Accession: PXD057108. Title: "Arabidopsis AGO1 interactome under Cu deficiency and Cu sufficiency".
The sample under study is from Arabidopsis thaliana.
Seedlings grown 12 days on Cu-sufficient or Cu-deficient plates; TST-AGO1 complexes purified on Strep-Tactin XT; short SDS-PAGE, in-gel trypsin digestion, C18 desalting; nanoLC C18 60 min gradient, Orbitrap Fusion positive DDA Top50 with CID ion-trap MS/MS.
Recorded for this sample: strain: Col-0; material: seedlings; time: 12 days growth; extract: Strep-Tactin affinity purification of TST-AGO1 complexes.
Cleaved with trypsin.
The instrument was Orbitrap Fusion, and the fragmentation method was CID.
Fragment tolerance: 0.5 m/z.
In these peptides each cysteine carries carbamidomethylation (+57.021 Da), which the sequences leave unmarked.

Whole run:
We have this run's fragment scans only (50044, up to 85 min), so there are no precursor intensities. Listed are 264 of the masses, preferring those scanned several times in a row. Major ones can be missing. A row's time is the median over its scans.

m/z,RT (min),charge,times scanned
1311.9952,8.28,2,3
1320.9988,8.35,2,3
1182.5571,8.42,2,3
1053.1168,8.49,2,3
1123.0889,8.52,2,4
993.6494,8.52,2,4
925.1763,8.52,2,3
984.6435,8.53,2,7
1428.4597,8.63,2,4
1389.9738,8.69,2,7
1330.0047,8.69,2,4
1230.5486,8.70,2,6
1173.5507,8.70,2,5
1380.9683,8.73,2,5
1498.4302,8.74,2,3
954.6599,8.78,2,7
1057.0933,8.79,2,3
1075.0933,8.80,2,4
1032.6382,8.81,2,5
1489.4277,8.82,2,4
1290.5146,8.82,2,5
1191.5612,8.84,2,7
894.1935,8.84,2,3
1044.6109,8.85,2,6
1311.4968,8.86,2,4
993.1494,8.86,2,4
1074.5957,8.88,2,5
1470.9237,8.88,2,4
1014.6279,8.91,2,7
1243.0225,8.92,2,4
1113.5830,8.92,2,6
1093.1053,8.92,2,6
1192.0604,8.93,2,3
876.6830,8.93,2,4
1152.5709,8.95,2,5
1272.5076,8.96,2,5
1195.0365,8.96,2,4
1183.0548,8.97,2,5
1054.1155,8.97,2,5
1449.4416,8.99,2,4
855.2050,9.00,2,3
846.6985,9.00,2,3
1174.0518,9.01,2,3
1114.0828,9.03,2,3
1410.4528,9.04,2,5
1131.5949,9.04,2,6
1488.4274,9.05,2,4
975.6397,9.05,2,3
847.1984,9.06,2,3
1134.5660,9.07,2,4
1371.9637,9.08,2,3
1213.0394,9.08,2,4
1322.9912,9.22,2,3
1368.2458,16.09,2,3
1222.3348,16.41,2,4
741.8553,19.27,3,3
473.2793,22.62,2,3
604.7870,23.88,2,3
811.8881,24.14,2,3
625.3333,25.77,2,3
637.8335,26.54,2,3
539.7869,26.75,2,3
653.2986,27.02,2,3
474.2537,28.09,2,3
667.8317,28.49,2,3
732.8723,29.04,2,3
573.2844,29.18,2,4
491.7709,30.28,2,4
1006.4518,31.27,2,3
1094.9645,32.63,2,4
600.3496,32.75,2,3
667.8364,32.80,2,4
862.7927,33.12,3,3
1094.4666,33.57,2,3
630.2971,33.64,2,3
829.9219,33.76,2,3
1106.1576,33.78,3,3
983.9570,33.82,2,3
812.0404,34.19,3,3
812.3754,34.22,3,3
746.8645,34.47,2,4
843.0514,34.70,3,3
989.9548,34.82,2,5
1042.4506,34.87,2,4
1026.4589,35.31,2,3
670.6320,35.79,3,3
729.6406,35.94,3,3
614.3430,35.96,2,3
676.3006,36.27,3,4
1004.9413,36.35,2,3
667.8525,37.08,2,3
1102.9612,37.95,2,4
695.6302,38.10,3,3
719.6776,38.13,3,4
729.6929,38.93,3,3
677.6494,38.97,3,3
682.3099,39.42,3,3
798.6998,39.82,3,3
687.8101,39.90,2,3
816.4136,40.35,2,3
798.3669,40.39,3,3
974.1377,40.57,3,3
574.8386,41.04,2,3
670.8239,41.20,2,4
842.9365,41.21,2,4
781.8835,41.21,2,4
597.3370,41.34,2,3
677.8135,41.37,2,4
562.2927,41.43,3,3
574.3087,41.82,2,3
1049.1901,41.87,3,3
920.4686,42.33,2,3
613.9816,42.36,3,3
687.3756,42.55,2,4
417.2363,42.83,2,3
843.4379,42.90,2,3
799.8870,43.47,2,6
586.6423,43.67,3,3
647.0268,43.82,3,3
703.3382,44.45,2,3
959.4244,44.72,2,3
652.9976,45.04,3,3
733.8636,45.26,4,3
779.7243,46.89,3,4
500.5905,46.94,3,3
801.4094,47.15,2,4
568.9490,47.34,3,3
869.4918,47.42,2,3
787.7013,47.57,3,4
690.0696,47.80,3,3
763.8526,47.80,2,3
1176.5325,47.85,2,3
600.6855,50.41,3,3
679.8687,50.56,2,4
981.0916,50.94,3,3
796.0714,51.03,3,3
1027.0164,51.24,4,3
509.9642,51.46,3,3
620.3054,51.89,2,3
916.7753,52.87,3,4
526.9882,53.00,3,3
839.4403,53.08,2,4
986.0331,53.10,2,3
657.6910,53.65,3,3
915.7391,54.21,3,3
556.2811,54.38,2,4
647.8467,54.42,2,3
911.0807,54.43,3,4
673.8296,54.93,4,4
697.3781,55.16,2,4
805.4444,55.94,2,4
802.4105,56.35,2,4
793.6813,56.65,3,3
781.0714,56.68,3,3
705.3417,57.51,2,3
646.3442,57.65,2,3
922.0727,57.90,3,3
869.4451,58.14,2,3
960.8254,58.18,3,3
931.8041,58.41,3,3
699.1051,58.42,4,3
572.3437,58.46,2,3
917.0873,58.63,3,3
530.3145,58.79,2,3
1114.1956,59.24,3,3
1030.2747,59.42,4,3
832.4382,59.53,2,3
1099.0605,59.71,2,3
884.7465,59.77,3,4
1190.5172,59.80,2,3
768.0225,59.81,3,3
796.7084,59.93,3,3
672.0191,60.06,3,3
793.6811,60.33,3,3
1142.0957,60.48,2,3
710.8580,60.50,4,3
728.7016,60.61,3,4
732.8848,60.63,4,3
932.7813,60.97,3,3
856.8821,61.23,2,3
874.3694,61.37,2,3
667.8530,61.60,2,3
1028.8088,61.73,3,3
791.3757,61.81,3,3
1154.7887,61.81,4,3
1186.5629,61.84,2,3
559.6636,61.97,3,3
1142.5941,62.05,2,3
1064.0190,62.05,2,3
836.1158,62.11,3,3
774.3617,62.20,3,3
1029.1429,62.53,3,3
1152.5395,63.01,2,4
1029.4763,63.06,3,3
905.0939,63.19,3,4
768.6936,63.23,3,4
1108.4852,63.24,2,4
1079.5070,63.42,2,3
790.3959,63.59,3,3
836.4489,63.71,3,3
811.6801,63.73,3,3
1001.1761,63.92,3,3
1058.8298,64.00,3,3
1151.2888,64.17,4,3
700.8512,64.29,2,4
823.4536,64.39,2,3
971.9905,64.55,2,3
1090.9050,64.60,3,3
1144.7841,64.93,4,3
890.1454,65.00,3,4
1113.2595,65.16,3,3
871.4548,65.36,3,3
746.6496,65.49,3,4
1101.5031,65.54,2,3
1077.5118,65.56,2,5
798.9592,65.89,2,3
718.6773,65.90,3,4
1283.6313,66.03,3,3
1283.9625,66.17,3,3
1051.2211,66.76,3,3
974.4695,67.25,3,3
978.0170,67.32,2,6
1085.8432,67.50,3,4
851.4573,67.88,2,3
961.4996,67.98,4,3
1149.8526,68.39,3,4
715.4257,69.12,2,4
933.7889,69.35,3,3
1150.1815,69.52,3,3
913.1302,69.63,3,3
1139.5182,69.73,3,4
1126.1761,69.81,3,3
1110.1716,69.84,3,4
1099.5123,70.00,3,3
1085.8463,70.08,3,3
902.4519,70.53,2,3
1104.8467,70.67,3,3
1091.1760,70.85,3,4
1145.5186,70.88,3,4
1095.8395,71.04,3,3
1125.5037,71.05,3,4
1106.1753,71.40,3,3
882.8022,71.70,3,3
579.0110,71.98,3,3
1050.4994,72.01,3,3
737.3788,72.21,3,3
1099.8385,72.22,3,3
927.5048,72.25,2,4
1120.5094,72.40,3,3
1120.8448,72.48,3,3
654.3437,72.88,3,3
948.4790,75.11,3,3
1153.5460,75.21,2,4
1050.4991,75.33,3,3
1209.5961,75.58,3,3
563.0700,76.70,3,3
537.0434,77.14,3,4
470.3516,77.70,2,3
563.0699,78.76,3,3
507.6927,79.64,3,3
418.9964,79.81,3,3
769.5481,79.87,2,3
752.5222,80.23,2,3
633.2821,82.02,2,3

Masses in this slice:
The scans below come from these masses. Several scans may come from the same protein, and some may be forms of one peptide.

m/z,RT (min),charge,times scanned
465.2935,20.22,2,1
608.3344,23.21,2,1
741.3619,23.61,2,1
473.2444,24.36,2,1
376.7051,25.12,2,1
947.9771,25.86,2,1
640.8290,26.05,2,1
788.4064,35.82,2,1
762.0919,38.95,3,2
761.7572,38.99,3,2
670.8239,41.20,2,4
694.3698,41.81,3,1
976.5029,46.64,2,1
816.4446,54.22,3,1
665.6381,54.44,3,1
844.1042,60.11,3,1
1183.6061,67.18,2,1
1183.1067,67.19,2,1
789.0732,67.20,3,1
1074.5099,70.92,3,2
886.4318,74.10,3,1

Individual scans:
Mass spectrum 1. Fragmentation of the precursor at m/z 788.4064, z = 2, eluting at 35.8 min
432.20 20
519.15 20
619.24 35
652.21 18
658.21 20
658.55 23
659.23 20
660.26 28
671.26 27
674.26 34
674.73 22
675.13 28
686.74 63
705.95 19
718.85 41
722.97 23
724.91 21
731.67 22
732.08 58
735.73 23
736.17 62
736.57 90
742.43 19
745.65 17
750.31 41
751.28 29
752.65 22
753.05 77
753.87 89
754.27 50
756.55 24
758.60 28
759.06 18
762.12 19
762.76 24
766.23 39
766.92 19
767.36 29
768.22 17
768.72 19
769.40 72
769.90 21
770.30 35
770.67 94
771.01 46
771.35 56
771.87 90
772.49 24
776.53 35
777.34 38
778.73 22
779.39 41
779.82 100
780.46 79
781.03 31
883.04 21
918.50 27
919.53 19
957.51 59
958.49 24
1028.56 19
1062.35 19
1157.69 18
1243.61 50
Proposed peptide: GFKNTAGIEPEDVAK (probable, 90%)
Protein: Glycine dehydrogenase (decarboxylating) 1, mitochondrial (GLDP1, Q94B78) (or a close relative)
Marked peaks: 432.20 [y4], 619.24 [b6], 658.21 [y6], 659.23 [b7-NH3], 779.82 [prec-H2O^2], 918.50 [b9], 919.53 [b9 M+1], 957.51 [y9], 958.49 [y9 M+1], 1028.56 [y10], 1243.61 [y12]

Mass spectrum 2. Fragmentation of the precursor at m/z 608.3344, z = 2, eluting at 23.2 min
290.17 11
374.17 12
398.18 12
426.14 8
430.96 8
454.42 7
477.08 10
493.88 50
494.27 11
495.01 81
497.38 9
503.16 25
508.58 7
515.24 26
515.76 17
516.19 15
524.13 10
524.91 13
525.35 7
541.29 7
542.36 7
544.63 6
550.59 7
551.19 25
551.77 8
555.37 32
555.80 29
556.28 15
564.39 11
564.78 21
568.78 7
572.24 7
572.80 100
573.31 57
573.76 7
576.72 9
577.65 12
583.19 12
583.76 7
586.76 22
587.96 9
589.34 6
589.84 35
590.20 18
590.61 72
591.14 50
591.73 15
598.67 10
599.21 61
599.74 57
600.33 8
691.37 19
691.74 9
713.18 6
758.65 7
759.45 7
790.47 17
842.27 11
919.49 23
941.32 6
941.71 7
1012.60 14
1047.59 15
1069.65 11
Proposed peptide: APQEVTSEVKK (secure, 99%)
Protein: Adenylate kinase 4 (ADK1, O82514)
Marked peaks: 374.17 [y3], 398.18 [a4], 426.14 [b4], 503.16 [y4], 572.24 [y5-H2O], 572.80 [y10^2], 590.20 [y5], 599.21 [prec-H2O^2], 691.37 [y6], 790.47 [y7], 842.27 [b8], 919.49 [y8], 941.32 [b9], 1047.59 [y9], 1069.65 [b10]

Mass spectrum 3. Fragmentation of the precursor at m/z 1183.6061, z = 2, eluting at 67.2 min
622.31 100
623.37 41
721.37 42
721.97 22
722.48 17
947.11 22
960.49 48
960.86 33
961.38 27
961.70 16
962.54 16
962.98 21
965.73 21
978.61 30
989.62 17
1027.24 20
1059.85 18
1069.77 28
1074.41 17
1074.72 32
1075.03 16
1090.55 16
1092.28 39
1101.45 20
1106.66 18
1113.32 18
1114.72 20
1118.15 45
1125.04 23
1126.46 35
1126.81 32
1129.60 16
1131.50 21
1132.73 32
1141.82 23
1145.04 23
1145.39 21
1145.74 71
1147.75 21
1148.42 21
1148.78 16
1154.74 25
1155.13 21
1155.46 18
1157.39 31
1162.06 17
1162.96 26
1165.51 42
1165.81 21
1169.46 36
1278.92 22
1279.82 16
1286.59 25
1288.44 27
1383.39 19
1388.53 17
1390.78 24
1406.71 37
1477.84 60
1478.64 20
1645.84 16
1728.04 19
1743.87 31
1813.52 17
Proposed peptide: VNNLLNGYAQGFNPAAVGGYGLR at M+1 (uncertain, 60%)
Protein: RRM domain-containing protein (C24_LOCUS11950, A0A5S9XA36), if the peptide is right
Marked peaks: 622.31 [y6], 623.37 [y6 M+1], 721.37 [y7], 960.49 [y10], 962.98 [y19^2], 1074.72 [y11], 1126.46 [b11-H2O], 1406.71 [y14], 1477.84 [y15], 1478.64 [y15 M+1], 1743.87 [b17]

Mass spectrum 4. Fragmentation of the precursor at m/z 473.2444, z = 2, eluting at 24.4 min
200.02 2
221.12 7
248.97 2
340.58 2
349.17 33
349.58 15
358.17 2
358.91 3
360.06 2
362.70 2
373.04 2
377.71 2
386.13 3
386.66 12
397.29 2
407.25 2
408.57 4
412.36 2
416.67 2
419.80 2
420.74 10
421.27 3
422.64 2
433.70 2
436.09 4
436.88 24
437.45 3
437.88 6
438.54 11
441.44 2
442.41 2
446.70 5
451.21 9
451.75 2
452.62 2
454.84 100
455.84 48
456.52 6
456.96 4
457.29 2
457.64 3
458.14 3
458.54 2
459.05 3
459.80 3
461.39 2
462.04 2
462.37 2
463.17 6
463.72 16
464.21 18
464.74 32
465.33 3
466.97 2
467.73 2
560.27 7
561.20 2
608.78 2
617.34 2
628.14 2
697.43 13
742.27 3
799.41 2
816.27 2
Proposed peptide: TFHELNGK (secure, 99%)
Protein: RRM domain-containing protein (C24_LOCUS11950, A0A5S9XA36)
Marked peaks: 221.12 [a2], 349.17 [y6^2], 386.13 [b3], 464.21 [prec-H2O^2], 560.27 [y5], 561.20 [y5 M+1], 697.43 [y6], 742.27 [b6], 799.41 [b7]

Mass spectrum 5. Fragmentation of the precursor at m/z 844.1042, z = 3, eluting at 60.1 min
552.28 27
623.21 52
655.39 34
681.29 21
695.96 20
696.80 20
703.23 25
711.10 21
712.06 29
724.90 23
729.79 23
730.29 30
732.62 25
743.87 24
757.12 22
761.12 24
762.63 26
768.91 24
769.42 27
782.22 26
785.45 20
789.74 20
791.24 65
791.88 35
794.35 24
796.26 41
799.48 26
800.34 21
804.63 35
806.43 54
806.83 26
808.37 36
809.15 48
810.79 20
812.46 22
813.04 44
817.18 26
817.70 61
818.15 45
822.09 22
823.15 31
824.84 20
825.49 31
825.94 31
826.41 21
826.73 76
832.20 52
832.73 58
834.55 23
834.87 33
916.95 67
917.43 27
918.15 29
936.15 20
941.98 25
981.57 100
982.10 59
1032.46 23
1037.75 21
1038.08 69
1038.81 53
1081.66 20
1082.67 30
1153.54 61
Proposed peptide: QPTELELQQAFHQGQYIASITK (probable, 90%)
Protein: NAD(P)H dehydrogenase (quinone) FQR1 (FQR1, Q9LSQ5)
Marked peaks: 552.28 [b5-NH3], 623.21 [y11^2], 681.29 [b6-NH3], 696.80 [y12^2], 712.06 [b12^2], 732.62 [y13^2], 794.35 [b7-NH3], 804.63 [b14^2], 916.95 [y16^2], 981.57 [y17^2], 1038.08 [y18^2], 1153.54 [y20^2]

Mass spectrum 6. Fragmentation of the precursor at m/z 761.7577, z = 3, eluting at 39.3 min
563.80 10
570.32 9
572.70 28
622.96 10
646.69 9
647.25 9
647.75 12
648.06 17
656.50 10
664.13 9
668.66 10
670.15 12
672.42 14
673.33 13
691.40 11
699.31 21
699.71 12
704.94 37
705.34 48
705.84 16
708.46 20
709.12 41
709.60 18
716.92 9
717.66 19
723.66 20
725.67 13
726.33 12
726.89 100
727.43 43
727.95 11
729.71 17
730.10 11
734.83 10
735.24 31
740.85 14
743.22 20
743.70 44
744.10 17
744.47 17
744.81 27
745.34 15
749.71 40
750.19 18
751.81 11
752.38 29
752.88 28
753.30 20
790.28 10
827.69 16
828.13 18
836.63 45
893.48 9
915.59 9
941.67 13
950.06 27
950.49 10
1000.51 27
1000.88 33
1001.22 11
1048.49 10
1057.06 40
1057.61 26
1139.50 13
Proposed peptide: AVLTNIQAEKAPQEVTSEVKK (secure, 99%)
Protein: Adenylate kinase 4 (ADK1, O82514)
Marked peaks: 570.32 [b11^2], 672.42 [y12^2], 691.40 [y6], 705.34 [y19^3], 790.28 [y7], 836.63 [y15^2], 950.06 [y17^2], 1000.88 [y18^2], 1057.06 [y19^2], 1139.50 [b11]

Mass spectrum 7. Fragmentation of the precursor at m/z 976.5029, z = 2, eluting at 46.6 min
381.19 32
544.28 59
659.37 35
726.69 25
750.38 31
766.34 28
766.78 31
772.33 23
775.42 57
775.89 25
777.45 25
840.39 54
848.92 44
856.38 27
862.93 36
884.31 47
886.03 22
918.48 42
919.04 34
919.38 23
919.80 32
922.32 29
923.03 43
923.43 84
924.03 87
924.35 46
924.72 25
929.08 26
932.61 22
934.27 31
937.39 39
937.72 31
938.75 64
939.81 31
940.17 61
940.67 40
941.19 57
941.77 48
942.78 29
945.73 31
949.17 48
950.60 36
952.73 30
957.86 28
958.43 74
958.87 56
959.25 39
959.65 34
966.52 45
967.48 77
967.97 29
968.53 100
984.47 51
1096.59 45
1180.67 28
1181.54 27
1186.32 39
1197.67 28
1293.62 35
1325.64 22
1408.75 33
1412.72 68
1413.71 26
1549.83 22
Proposed peptide: LAAFHSQTQPVIDYYAK (secure, 99%)
Protein: Adenylate kinase 4 (ADK1, O82514)
Marked peaks: 381.19 [y3], 544.28 [y4], 659.37 [y5], 766.34 [y13-H2O^2], 772.33 [y6], 775.42 [y13^2], 777.45 [b14-H2O^2], 848.92 [y14^2], 856.38 [b8], 966.52 [b9-H2O], 967.48 [prec-H2O^2], 968.53 [y8], 984.47 [b9], 1096.59 [y9], 1180.67 [b11], 1197.67 [y10], 1293.62 [b12], 1325.64 [y11], 1408.75 [b13], 1412.72 [y12], 1413.71 [y12 M+1], 1549.83 [y13]

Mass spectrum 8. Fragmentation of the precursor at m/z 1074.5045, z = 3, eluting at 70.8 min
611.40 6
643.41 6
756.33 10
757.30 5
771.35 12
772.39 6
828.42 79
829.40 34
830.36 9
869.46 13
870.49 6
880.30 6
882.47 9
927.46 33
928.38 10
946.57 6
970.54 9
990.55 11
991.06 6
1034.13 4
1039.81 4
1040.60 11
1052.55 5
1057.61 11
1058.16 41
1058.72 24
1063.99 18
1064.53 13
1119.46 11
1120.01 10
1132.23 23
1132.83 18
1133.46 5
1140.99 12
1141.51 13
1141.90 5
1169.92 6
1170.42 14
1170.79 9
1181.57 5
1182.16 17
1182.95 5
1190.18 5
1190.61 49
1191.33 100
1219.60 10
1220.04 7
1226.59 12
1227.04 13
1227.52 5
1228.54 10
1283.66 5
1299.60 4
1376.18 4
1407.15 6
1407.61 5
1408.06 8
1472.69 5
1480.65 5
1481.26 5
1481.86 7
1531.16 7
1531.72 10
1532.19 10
Proposed peptide: unassigned

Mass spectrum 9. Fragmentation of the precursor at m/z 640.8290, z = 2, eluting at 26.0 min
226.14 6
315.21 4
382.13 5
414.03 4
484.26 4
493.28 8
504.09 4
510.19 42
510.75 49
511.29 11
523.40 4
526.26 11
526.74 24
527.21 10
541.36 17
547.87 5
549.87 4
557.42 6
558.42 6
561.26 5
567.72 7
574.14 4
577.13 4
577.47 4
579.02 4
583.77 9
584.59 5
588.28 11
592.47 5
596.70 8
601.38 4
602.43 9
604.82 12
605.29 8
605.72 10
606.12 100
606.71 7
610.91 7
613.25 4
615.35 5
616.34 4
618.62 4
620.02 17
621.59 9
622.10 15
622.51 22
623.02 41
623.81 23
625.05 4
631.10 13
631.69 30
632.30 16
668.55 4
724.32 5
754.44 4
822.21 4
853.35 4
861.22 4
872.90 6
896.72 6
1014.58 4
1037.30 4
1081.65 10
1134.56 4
Proposed peptide: HEDKVDPLAEK (probable, 90%)
Protein: Reticulon-like protein B5 (RTNLB5, O82352)
Marked peaks: 382.13 [b3], 493.28 [b4-NH3], 510.19 [b4], 557.42 [y5], 631.69 [prec-H2O^2], 724.32 [b6], 754.44 [y7-NH3], 1014.58 [y9], 1134.56 [b10]

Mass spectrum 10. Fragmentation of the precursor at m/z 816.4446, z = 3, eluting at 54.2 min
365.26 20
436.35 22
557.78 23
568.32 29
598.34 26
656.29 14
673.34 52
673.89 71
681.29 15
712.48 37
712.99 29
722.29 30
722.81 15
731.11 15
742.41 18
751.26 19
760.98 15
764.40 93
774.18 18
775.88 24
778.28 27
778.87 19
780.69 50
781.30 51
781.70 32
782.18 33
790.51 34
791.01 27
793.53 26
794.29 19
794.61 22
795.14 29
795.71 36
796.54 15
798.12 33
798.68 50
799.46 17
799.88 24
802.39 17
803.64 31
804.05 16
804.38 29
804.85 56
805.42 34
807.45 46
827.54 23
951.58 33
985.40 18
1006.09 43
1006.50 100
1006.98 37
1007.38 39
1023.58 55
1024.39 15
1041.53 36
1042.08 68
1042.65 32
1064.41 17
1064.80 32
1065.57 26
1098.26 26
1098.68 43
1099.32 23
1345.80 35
Proposed peptide: NHLAPFLPSHPVIPTGGIPQPEK at M+1 (favoured, 75%)
Protein: Glycine dehydrogenase (decarboxylating) 1, mitochondrial (GLDP1, Q94B78), if the peptide is right
Marked peaks: 365.26 [b3], 436.35 [b4], 557.78 [b10^2], 598.34 [y5], 656.29 [b12^2], 712.48 [b13^2], 760.98 [b14^2], 778.28 [y22^3], 778.87 [y15^2], 793.53 [b7], 827.54 [y16^2], 1006.09 [y19^2], 1023.58 [y10], 1024.39 [y10 M+1], 1041.53 [y20^2], 1098.26 [y21^2]

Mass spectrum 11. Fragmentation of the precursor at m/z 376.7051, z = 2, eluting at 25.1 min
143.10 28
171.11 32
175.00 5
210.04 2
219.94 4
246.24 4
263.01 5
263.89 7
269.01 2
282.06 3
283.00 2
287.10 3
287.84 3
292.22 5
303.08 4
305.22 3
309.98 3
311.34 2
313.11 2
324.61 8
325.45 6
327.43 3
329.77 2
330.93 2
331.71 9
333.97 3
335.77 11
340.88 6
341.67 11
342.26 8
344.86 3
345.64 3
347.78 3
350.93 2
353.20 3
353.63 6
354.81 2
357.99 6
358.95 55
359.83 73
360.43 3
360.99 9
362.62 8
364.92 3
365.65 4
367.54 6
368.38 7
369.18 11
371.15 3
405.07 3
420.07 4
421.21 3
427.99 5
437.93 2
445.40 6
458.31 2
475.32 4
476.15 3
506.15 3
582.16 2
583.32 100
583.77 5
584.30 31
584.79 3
Proposed peptide: not identified

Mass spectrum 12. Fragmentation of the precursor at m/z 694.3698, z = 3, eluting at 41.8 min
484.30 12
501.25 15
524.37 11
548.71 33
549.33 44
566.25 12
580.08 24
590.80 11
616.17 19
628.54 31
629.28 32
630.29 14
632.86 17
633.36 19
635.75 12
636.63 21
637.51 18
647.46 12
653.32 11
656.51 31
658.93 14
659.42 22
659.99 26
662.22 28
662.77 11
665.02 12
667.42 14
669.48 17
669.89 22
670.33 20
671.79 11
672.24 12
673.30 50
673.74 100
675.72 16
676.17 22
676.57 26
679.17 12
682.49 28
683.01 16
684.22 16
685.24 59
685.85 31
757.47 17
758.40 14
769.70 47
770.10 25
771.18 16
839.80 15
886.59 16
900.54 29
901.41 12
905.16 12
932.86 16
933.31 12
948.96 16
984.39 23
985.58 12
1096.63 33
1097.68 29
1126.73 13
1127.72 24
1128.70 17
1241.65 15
Proposed peptide: LAAFHSQTQPVIDYYAKK at M+1 (uncertain, 55%)
Protein: Adenylate kinase 4 (ADK1, O82514), if the peptide is right
Marked peaks: 548.71 [y9^2], 590.80 [b11^2], 647.46 [b12^2], 656.51 [y17^3], 672.24 [y5], 900.54 [y7], 901.41 [y7 M+1], 984.39 [b9 or y17^2], 1096.63 [y9], 1097.68 [y9 M+1]

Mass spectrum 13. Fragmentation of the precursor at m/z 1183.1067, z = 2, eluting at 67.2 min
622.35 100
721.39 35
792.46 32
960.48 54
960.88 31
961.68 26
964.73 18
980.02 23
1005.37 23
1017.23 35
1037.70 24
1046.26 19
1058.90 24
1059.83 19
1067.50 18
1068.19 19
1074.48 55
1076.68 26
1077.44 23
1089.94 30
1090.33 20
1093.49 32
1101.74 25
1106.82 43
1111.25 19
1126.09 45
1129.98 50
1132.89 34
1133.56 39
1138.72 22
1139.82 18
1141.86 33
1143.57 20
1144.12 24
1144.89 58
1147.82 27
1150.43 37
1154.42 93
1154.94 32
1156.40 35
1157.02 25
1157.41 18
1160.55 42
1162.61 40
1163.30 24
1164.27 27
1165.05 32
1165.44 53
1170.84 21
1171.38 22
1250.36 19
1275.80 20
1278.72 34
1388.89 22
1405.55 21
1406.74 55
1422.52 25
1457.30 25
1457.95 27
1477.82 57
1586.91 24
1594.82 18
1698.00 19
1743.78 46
Proposed peptide: VNNLLNGYAQGFNPAAVGGYGLR (secure, 99%)
Protein: RRM domain-containing protein (C24_LOCUS11950, A0A5S9XA36)
Marked peaks: 622.35 [y6], 721.39 [y7], 792.46 [y8], 960.48 [y10], 1074.48 [y11], 1076.68 [y21^2], 1133.56 [y22^2], 1278.72 [y13], 1405.55 [b13], 1406.74 [y14], 1477.82 [y15], 1698.00 [y17], 1743.78 [b17]

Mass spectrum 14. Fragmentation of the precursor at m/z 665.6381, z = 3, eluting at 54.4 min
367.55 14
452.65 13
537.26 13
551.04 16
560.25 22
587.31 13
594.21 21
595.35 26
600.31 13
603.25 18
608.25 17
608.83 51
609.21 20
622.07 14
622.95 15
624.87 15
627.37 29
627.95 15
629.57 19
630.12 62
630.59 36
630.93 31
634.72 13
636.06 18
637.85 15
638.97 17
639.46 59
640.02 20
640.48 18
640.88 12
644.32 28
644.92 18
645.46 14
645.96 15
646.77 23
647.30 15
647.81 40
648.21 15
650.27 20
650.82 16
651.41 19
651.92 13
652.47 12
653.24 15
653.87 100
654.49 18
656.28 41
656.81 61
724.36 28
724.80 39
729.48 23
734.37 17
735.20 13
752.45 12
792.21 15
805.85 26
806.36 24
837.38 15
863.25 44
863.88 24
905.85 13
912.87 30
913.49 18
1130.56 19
Proposed peptide: FGYGGNGESGFGLGTGGYAAR (probable, 90%)
Protein: RRM domain-containing protein (C24_LOCUS11950, A0A5S9XA36)
Marked peaks: 537.26 [y5], 594.21 [y6], 650.82 [b14^2], 653.24 [b7], 734.37 [y8-H2O], 752.45 [y8], 1130.56 [b12]

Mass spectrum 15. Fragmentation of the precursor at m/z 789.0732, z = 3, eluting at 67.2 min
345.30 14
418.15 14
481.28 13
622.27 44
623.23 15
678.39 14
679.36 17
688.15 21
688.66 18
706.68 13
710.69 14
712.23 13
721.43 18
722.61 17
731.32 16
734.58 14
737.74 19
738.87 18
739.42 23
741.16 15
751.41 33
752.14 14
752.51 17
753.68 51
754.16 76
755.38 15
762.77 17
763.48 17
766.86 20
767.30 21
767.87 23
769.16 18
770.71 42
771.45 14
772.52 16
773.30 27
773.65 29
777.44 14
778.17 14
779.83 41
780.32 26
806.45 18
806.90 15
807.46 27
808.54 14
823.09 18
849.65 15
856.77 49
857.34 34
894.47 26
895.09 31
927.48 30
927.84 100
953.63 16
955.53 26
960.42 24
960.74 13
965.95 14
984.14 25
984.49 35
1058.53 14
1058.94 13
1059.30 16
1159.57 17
Same neutral mass as scan 13, at another charge and at about the same time. The peaks in common include that scan's y6, y7 and y10.
Proposed peptide: VNNLLNGYAQGFNPAAVGGYGLR (probable, 90%)
Protein: RRM domain-containing protein (C24_LOCUS11950, A0A5S9XA36)
Marked peaks: 345.30 [y3], 622.27 [y6], 623.23 [y6 M+1], 721.43 [y7], 739.42 [y15^2], 752.14 [b14^2], 823.09 [b16^2], 849.65 [y17^2], 960.42 [y10]

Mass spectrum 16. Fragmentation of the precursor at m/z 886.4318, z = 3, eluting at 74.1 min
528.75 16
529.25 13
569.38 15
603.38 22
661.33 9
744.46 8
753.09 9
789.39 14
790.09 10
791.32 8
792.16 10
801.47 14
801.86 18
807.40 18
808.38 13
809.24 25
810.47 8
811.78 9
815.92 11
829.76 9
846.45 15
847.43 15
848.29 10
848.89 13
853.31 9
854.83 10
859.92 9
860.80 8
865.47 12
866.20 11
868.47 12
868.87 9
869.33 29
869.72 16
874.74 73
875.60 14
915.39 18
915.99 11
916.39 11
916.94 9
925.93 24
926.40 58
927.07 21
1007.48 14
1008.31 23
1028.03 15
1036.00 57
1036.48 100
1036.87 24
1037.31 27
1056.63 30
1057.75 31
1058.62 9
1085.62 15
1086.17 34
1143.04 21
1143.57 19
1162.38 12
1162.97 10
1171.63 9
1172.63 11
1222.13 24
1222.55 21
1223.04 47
Proposed peptide: no reliable match

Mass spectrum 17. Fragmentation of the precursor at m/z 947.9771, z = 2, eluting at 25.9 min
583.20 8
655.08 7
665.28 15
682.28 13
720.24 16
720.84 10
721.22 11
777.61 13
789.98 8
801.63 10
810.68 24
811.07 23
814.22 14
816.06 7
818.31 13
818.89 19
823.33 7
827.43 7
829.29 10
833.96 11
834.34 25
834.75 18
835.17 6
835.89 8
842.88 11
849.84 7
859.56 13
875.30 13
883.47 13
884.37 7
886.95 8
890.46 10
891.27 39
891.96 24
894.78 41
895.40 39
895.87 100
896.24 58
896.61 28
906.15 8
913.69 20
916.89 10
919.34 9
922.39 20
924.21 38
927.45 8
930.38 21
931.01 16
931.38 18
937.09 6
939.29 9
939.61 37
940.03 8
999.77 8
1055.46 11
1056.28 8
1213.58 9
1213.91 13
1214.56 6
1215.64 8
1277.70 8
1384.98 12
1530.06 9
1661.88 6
Proposed peptide: CDHVAVGTGTVTHKGDIK (probable, 90%)
Protein: Geranylgeranyl diphosphate reductase, chloroplastic (CHLP, Q9CA67)
Marked peaks: 583.20 [b5], 682.28 [b6], 810.68 [y16^2], 823.33 [b8-NH3], 939.29 [prec-H2O^2], 1055.46 [y10], 1056.28 [y10 M+1], 1213.58 [y12]

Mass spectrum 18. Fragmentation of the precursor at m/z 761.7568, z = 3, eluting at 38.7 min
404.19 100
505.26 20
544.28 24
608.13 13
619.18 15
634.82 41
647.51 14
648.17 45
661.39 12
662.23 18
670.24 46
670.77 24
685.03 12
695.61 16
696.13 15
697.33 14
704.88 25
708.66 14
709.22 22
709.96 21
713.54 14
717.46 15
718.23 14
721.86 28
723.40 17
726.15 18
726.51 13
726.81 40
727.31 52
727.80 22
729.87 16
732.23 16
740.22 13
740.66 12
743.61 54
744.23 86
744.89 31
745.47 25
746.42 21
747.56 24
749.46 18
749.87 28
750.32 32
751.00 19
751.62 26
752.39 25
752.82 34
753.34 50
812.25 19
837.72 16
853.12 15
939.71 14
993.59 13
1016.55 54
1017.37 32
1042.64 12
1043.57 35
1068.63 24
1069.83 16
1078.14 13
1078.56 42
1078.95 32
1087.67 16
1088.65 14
Proposed peptide: KAVLTNIQAEKAPQEVTSEVK (probable, 90%)
Protein: Adenylate kinase 4 (ADK1, O82514)
Marked peaks: 544.28 [y10^2], 634.82 [b12^2], 662.23 [y6], 708.66 [y13^2], 723.40 [b7-NH3], 740.66 [b7], 939.71 [b9], 1016.55 [y9], 1017.37 [y9 M+1], 1042.64 [y19^2], 1068.63 [b10], 1078.56 [y20^2], 1087.67 [y10], 1088.65 [y10 M+1]

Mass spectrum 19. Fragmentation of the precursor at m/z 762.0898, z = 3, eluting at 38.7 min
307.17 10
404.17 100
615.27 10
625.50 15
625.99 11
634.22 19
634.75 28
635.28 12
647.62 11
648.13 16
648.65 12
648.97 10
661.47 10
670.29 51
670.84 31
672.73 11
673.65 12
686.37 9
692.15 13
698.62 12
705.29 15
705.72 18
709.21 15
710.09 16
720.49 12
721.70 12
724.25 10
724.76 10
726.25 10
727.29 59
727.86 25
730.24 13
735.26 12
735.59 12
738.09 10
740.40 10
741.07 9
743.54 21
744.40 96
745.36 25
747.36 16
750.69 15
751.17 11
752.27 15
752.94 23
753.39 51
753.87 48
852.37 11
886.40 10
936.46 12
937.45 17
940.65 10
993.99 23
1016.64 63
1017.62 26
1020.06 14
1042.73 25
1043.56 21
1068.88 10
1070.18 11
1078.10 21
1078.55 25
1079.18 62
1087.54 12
Proposed peptide: KAVLTNIQ(deam)AEKAPQEVTSEVK (uncertain, 40%); KAVLTN(deam)IQAEKAPQEVTSEVK (outside chance, 25%); KAVLTNIQAEKAPQEVTSEVK at M+1 (outside chance, 20%)
Protein: Adenylate kinase 4 (ADK1, O82514)
Marked peaks, taking the likeliest candidate: 740.40 [b7], 747.36 [b14^2], 886.40 [y16^2], 940.65 [b9], 1016.64 [y9], 1017.62 [y9 M+1], 1020.06 [b19^2], 1078.55 [y20^2], 1087.54 [y10]

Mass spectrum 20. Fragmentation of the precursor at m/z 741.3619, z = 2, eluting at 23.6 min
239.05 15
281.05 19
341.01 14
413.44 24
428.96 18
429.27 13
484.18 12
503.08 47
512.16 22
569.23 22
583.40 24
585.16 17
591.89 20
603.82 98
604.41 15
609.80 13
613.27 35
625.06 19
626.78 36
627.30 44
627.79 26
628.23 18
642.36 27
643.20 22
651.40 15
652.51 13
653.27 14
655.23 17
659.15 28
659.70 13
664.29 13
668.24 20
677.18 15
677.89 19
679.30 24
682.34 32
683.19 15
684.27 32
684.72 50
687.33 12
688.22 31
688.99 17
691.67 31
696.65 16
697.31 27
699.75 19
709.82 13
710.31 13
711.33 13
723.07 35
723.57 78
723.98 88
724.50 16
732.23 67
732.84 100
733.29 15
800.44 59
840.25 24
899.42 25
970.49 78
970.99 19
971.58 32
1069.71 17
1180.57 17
Against scan 17, this peptide measures about 413.23 Da lighter. The peaks in common include that scan's b6. Moved by the same mass, divided by the ion's charge: scan 17's y10 to 642.36 (y6 here), y12 to 800.44 (y8 here), y16^2 to 603.82 (y12^2 here).
Proposed peptide: CDHVAVGTGTVTHK (secure, 99%)
Protein: Geranylgeranyl diphosphate reductase, chloroplastic (CHLP, Q9CA67)
Marked peaks: 484.18 [y4 or a4], 512.16 [b4], 603.82 [y12^2], 642.36 [y6], 664.29 [b6-H2O], 682.34 [b6], 683.19 [b6 M+1], 711.33 [a7], 732.23 [prec-H2O^2], 800.44 [y8], 840.25 [b8], 899.42 [y9], 970.49 [y10], 1069.71 [y11], 1180.57 [b12-H2O]

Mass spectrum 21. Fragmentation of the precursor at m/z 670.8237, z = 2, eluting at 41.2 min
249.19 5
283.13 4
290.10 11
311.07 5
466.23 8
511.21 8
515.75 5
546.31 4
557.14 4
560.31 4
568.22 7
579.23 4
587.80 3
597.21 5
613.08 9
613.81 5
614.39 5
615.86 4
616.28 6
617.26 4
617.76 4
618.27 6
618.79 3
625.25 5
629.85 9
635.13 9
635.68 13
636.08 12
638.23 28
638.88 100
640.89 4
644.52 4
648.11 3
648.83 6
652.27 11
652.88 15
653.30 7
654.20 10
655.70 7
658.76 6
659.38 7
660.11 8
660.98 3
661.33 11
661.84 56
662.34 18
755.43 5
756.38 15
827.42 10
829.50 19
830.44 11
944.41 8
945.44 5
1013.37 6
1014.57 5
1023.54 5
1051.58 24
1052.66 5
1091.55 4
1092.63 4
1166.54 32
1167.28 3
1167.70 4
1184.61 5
Proposed peptide: FYWAPTREDR (probable, 85%)
Protein: Ribulose bisphosphate carboxylase/oxygenase activase, chloroplastic (RCA, P10896)
Marked peaks: 283.13 [a2], 290.10 [y2], 311.07 [b2], 515.75 [y8^2], 568.22 [b4], 659.38 [y5-NH3], 661.84 [prec-H2O^2], 755.43 [y6-H2O], 756.38 [y6-NH3], 827.42 [y7-NH3], 1023.54 [a8], 1051.58 [b8], 1052.66 [b8 M+1], 1166.54 [b9]

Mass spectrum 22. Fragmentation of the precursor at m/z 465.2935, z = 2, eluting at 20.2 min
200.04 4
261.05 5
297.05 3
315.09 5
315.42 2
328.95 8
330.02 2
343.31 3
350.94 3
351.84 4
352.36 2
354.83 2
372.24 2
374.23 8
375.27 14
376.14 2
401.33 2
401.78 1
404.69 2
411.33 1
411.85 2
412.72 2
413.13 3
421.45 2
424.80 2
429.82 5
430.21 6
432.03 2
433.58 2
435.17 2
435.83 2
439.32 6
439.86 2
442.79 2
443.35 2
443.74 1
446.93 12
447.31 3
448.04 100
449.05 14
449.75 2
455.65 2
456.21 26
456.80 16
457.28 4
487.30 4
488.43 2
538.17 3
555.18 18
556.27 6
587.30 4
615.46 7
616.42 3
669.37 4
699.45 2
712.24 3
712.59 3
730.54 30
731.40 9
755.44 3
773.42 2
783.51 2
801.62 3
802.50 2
Proposed peptide: AKDKILGGK (secure, 98%)
Protein: Geranylgeranyl diphosphate reductase, chloroplastic (CHLP, Q9CA67)
Marked peaks: 200.04 [b2], 261.05 [y3], 297.05 [b3-H2O], 315.09 [b3], 374.23 [y4], 456.21 [prec-H2O^2], 487.30 [y5], 615.46 [y6], 616.42 [y6 M+1], 669.37 [b6], 730.54 [y7], 731.40 [y7 M+1], 755.44 [a8], 783.51 [b8]

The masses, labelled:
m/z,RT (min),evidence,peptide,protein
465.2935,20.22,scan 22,AKDKILGGK,CHLP
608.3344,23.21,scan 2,APQEVTSEVKK,ADK1
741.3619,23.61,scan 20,CDHVAVGTGTVTHK,CHLP
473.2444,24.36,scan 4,TFHELNGK,RRM domain-containing protein (A0A5S9XA36)
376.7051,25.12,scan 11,unknown,-
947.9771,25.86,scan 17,CDHVAVGTGTVTHKGDIK,CHLP
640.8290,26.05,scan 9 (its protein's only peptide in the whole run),HEDKVDPLAEK,RTNLB5 (rests on one peptide)
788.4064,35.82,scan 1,GFKNTAGIEPEDVAK,GLDP1 (or a close relative)
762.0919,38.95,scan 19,KAVLTNIQ(deam)AEKAPQEVTSEVK (modification uncertain),ADK1
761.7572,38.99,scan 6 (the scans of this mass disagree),AVLTNIQAEKAPQEVTSEVKK,ADK1
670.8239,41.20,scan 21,FYWAPTREDR,RCA
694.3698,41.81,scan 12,LAAFHSQTQPVIDYYAKK at M+1 (uncertain),"ADK1, if the peptide is right"
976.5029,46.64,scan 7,LAAFHSQTQPVIDYYAK,ADK1
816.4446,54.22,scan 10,NHLAPFLPSHPVIPTGGIPQPEK at M+1 (uncertain),"GLDP1, if the peptide is right"
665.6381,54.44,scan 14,FGYGGNGESGFGLGTGGYAAR,RRM domain-containing protein (A0A5S9XA36)
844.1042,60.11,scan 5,QPTELELQQAFHQGQYIASITK,FQR1
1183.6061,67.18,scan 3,VNNLLNGYAQGFNPAAVGGYGLR at M+1 (uncertain),"RRM domain-containing protein (A0A5S9XA36), if the peptide is right"
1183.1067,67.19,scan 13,VNNLLNGYAQGFNPAAVGGYGLR,RRM domain-containing protein (A0A5S9XA36)
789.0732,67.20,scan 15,VNNLLNGYAQGFNPAAVGGYGLR,RRM domain-containing protein (A0A5S9XA36)
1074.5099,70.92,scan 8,unknown,-
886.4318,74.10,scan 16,unknown,-

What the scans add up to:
- Scans 2, 6, 7, 18 and 19: 4 peptides of Adenylate kinase 4 (ADK1, O82514). These scans cover residues 205-243 of its 246 residues. Scan 12 may belong here too.
- Scans 4, 13, 14 and 15: 3 peptides of RRM domain-containing protein (C24_LOCUS11950, A0A5S9XA36). These scans cover residues 169-176, 208-230 and 378-398 of its 521 residues. Scan 3 may belong here too.
- Scans 17, 20 and 22: 3 peptides of Geranylgeranyl diphosphate reductase, chloroplastic (CHLP, Q9CA67). These scans cover residues 271-288 and 298-306 of its 467 residues.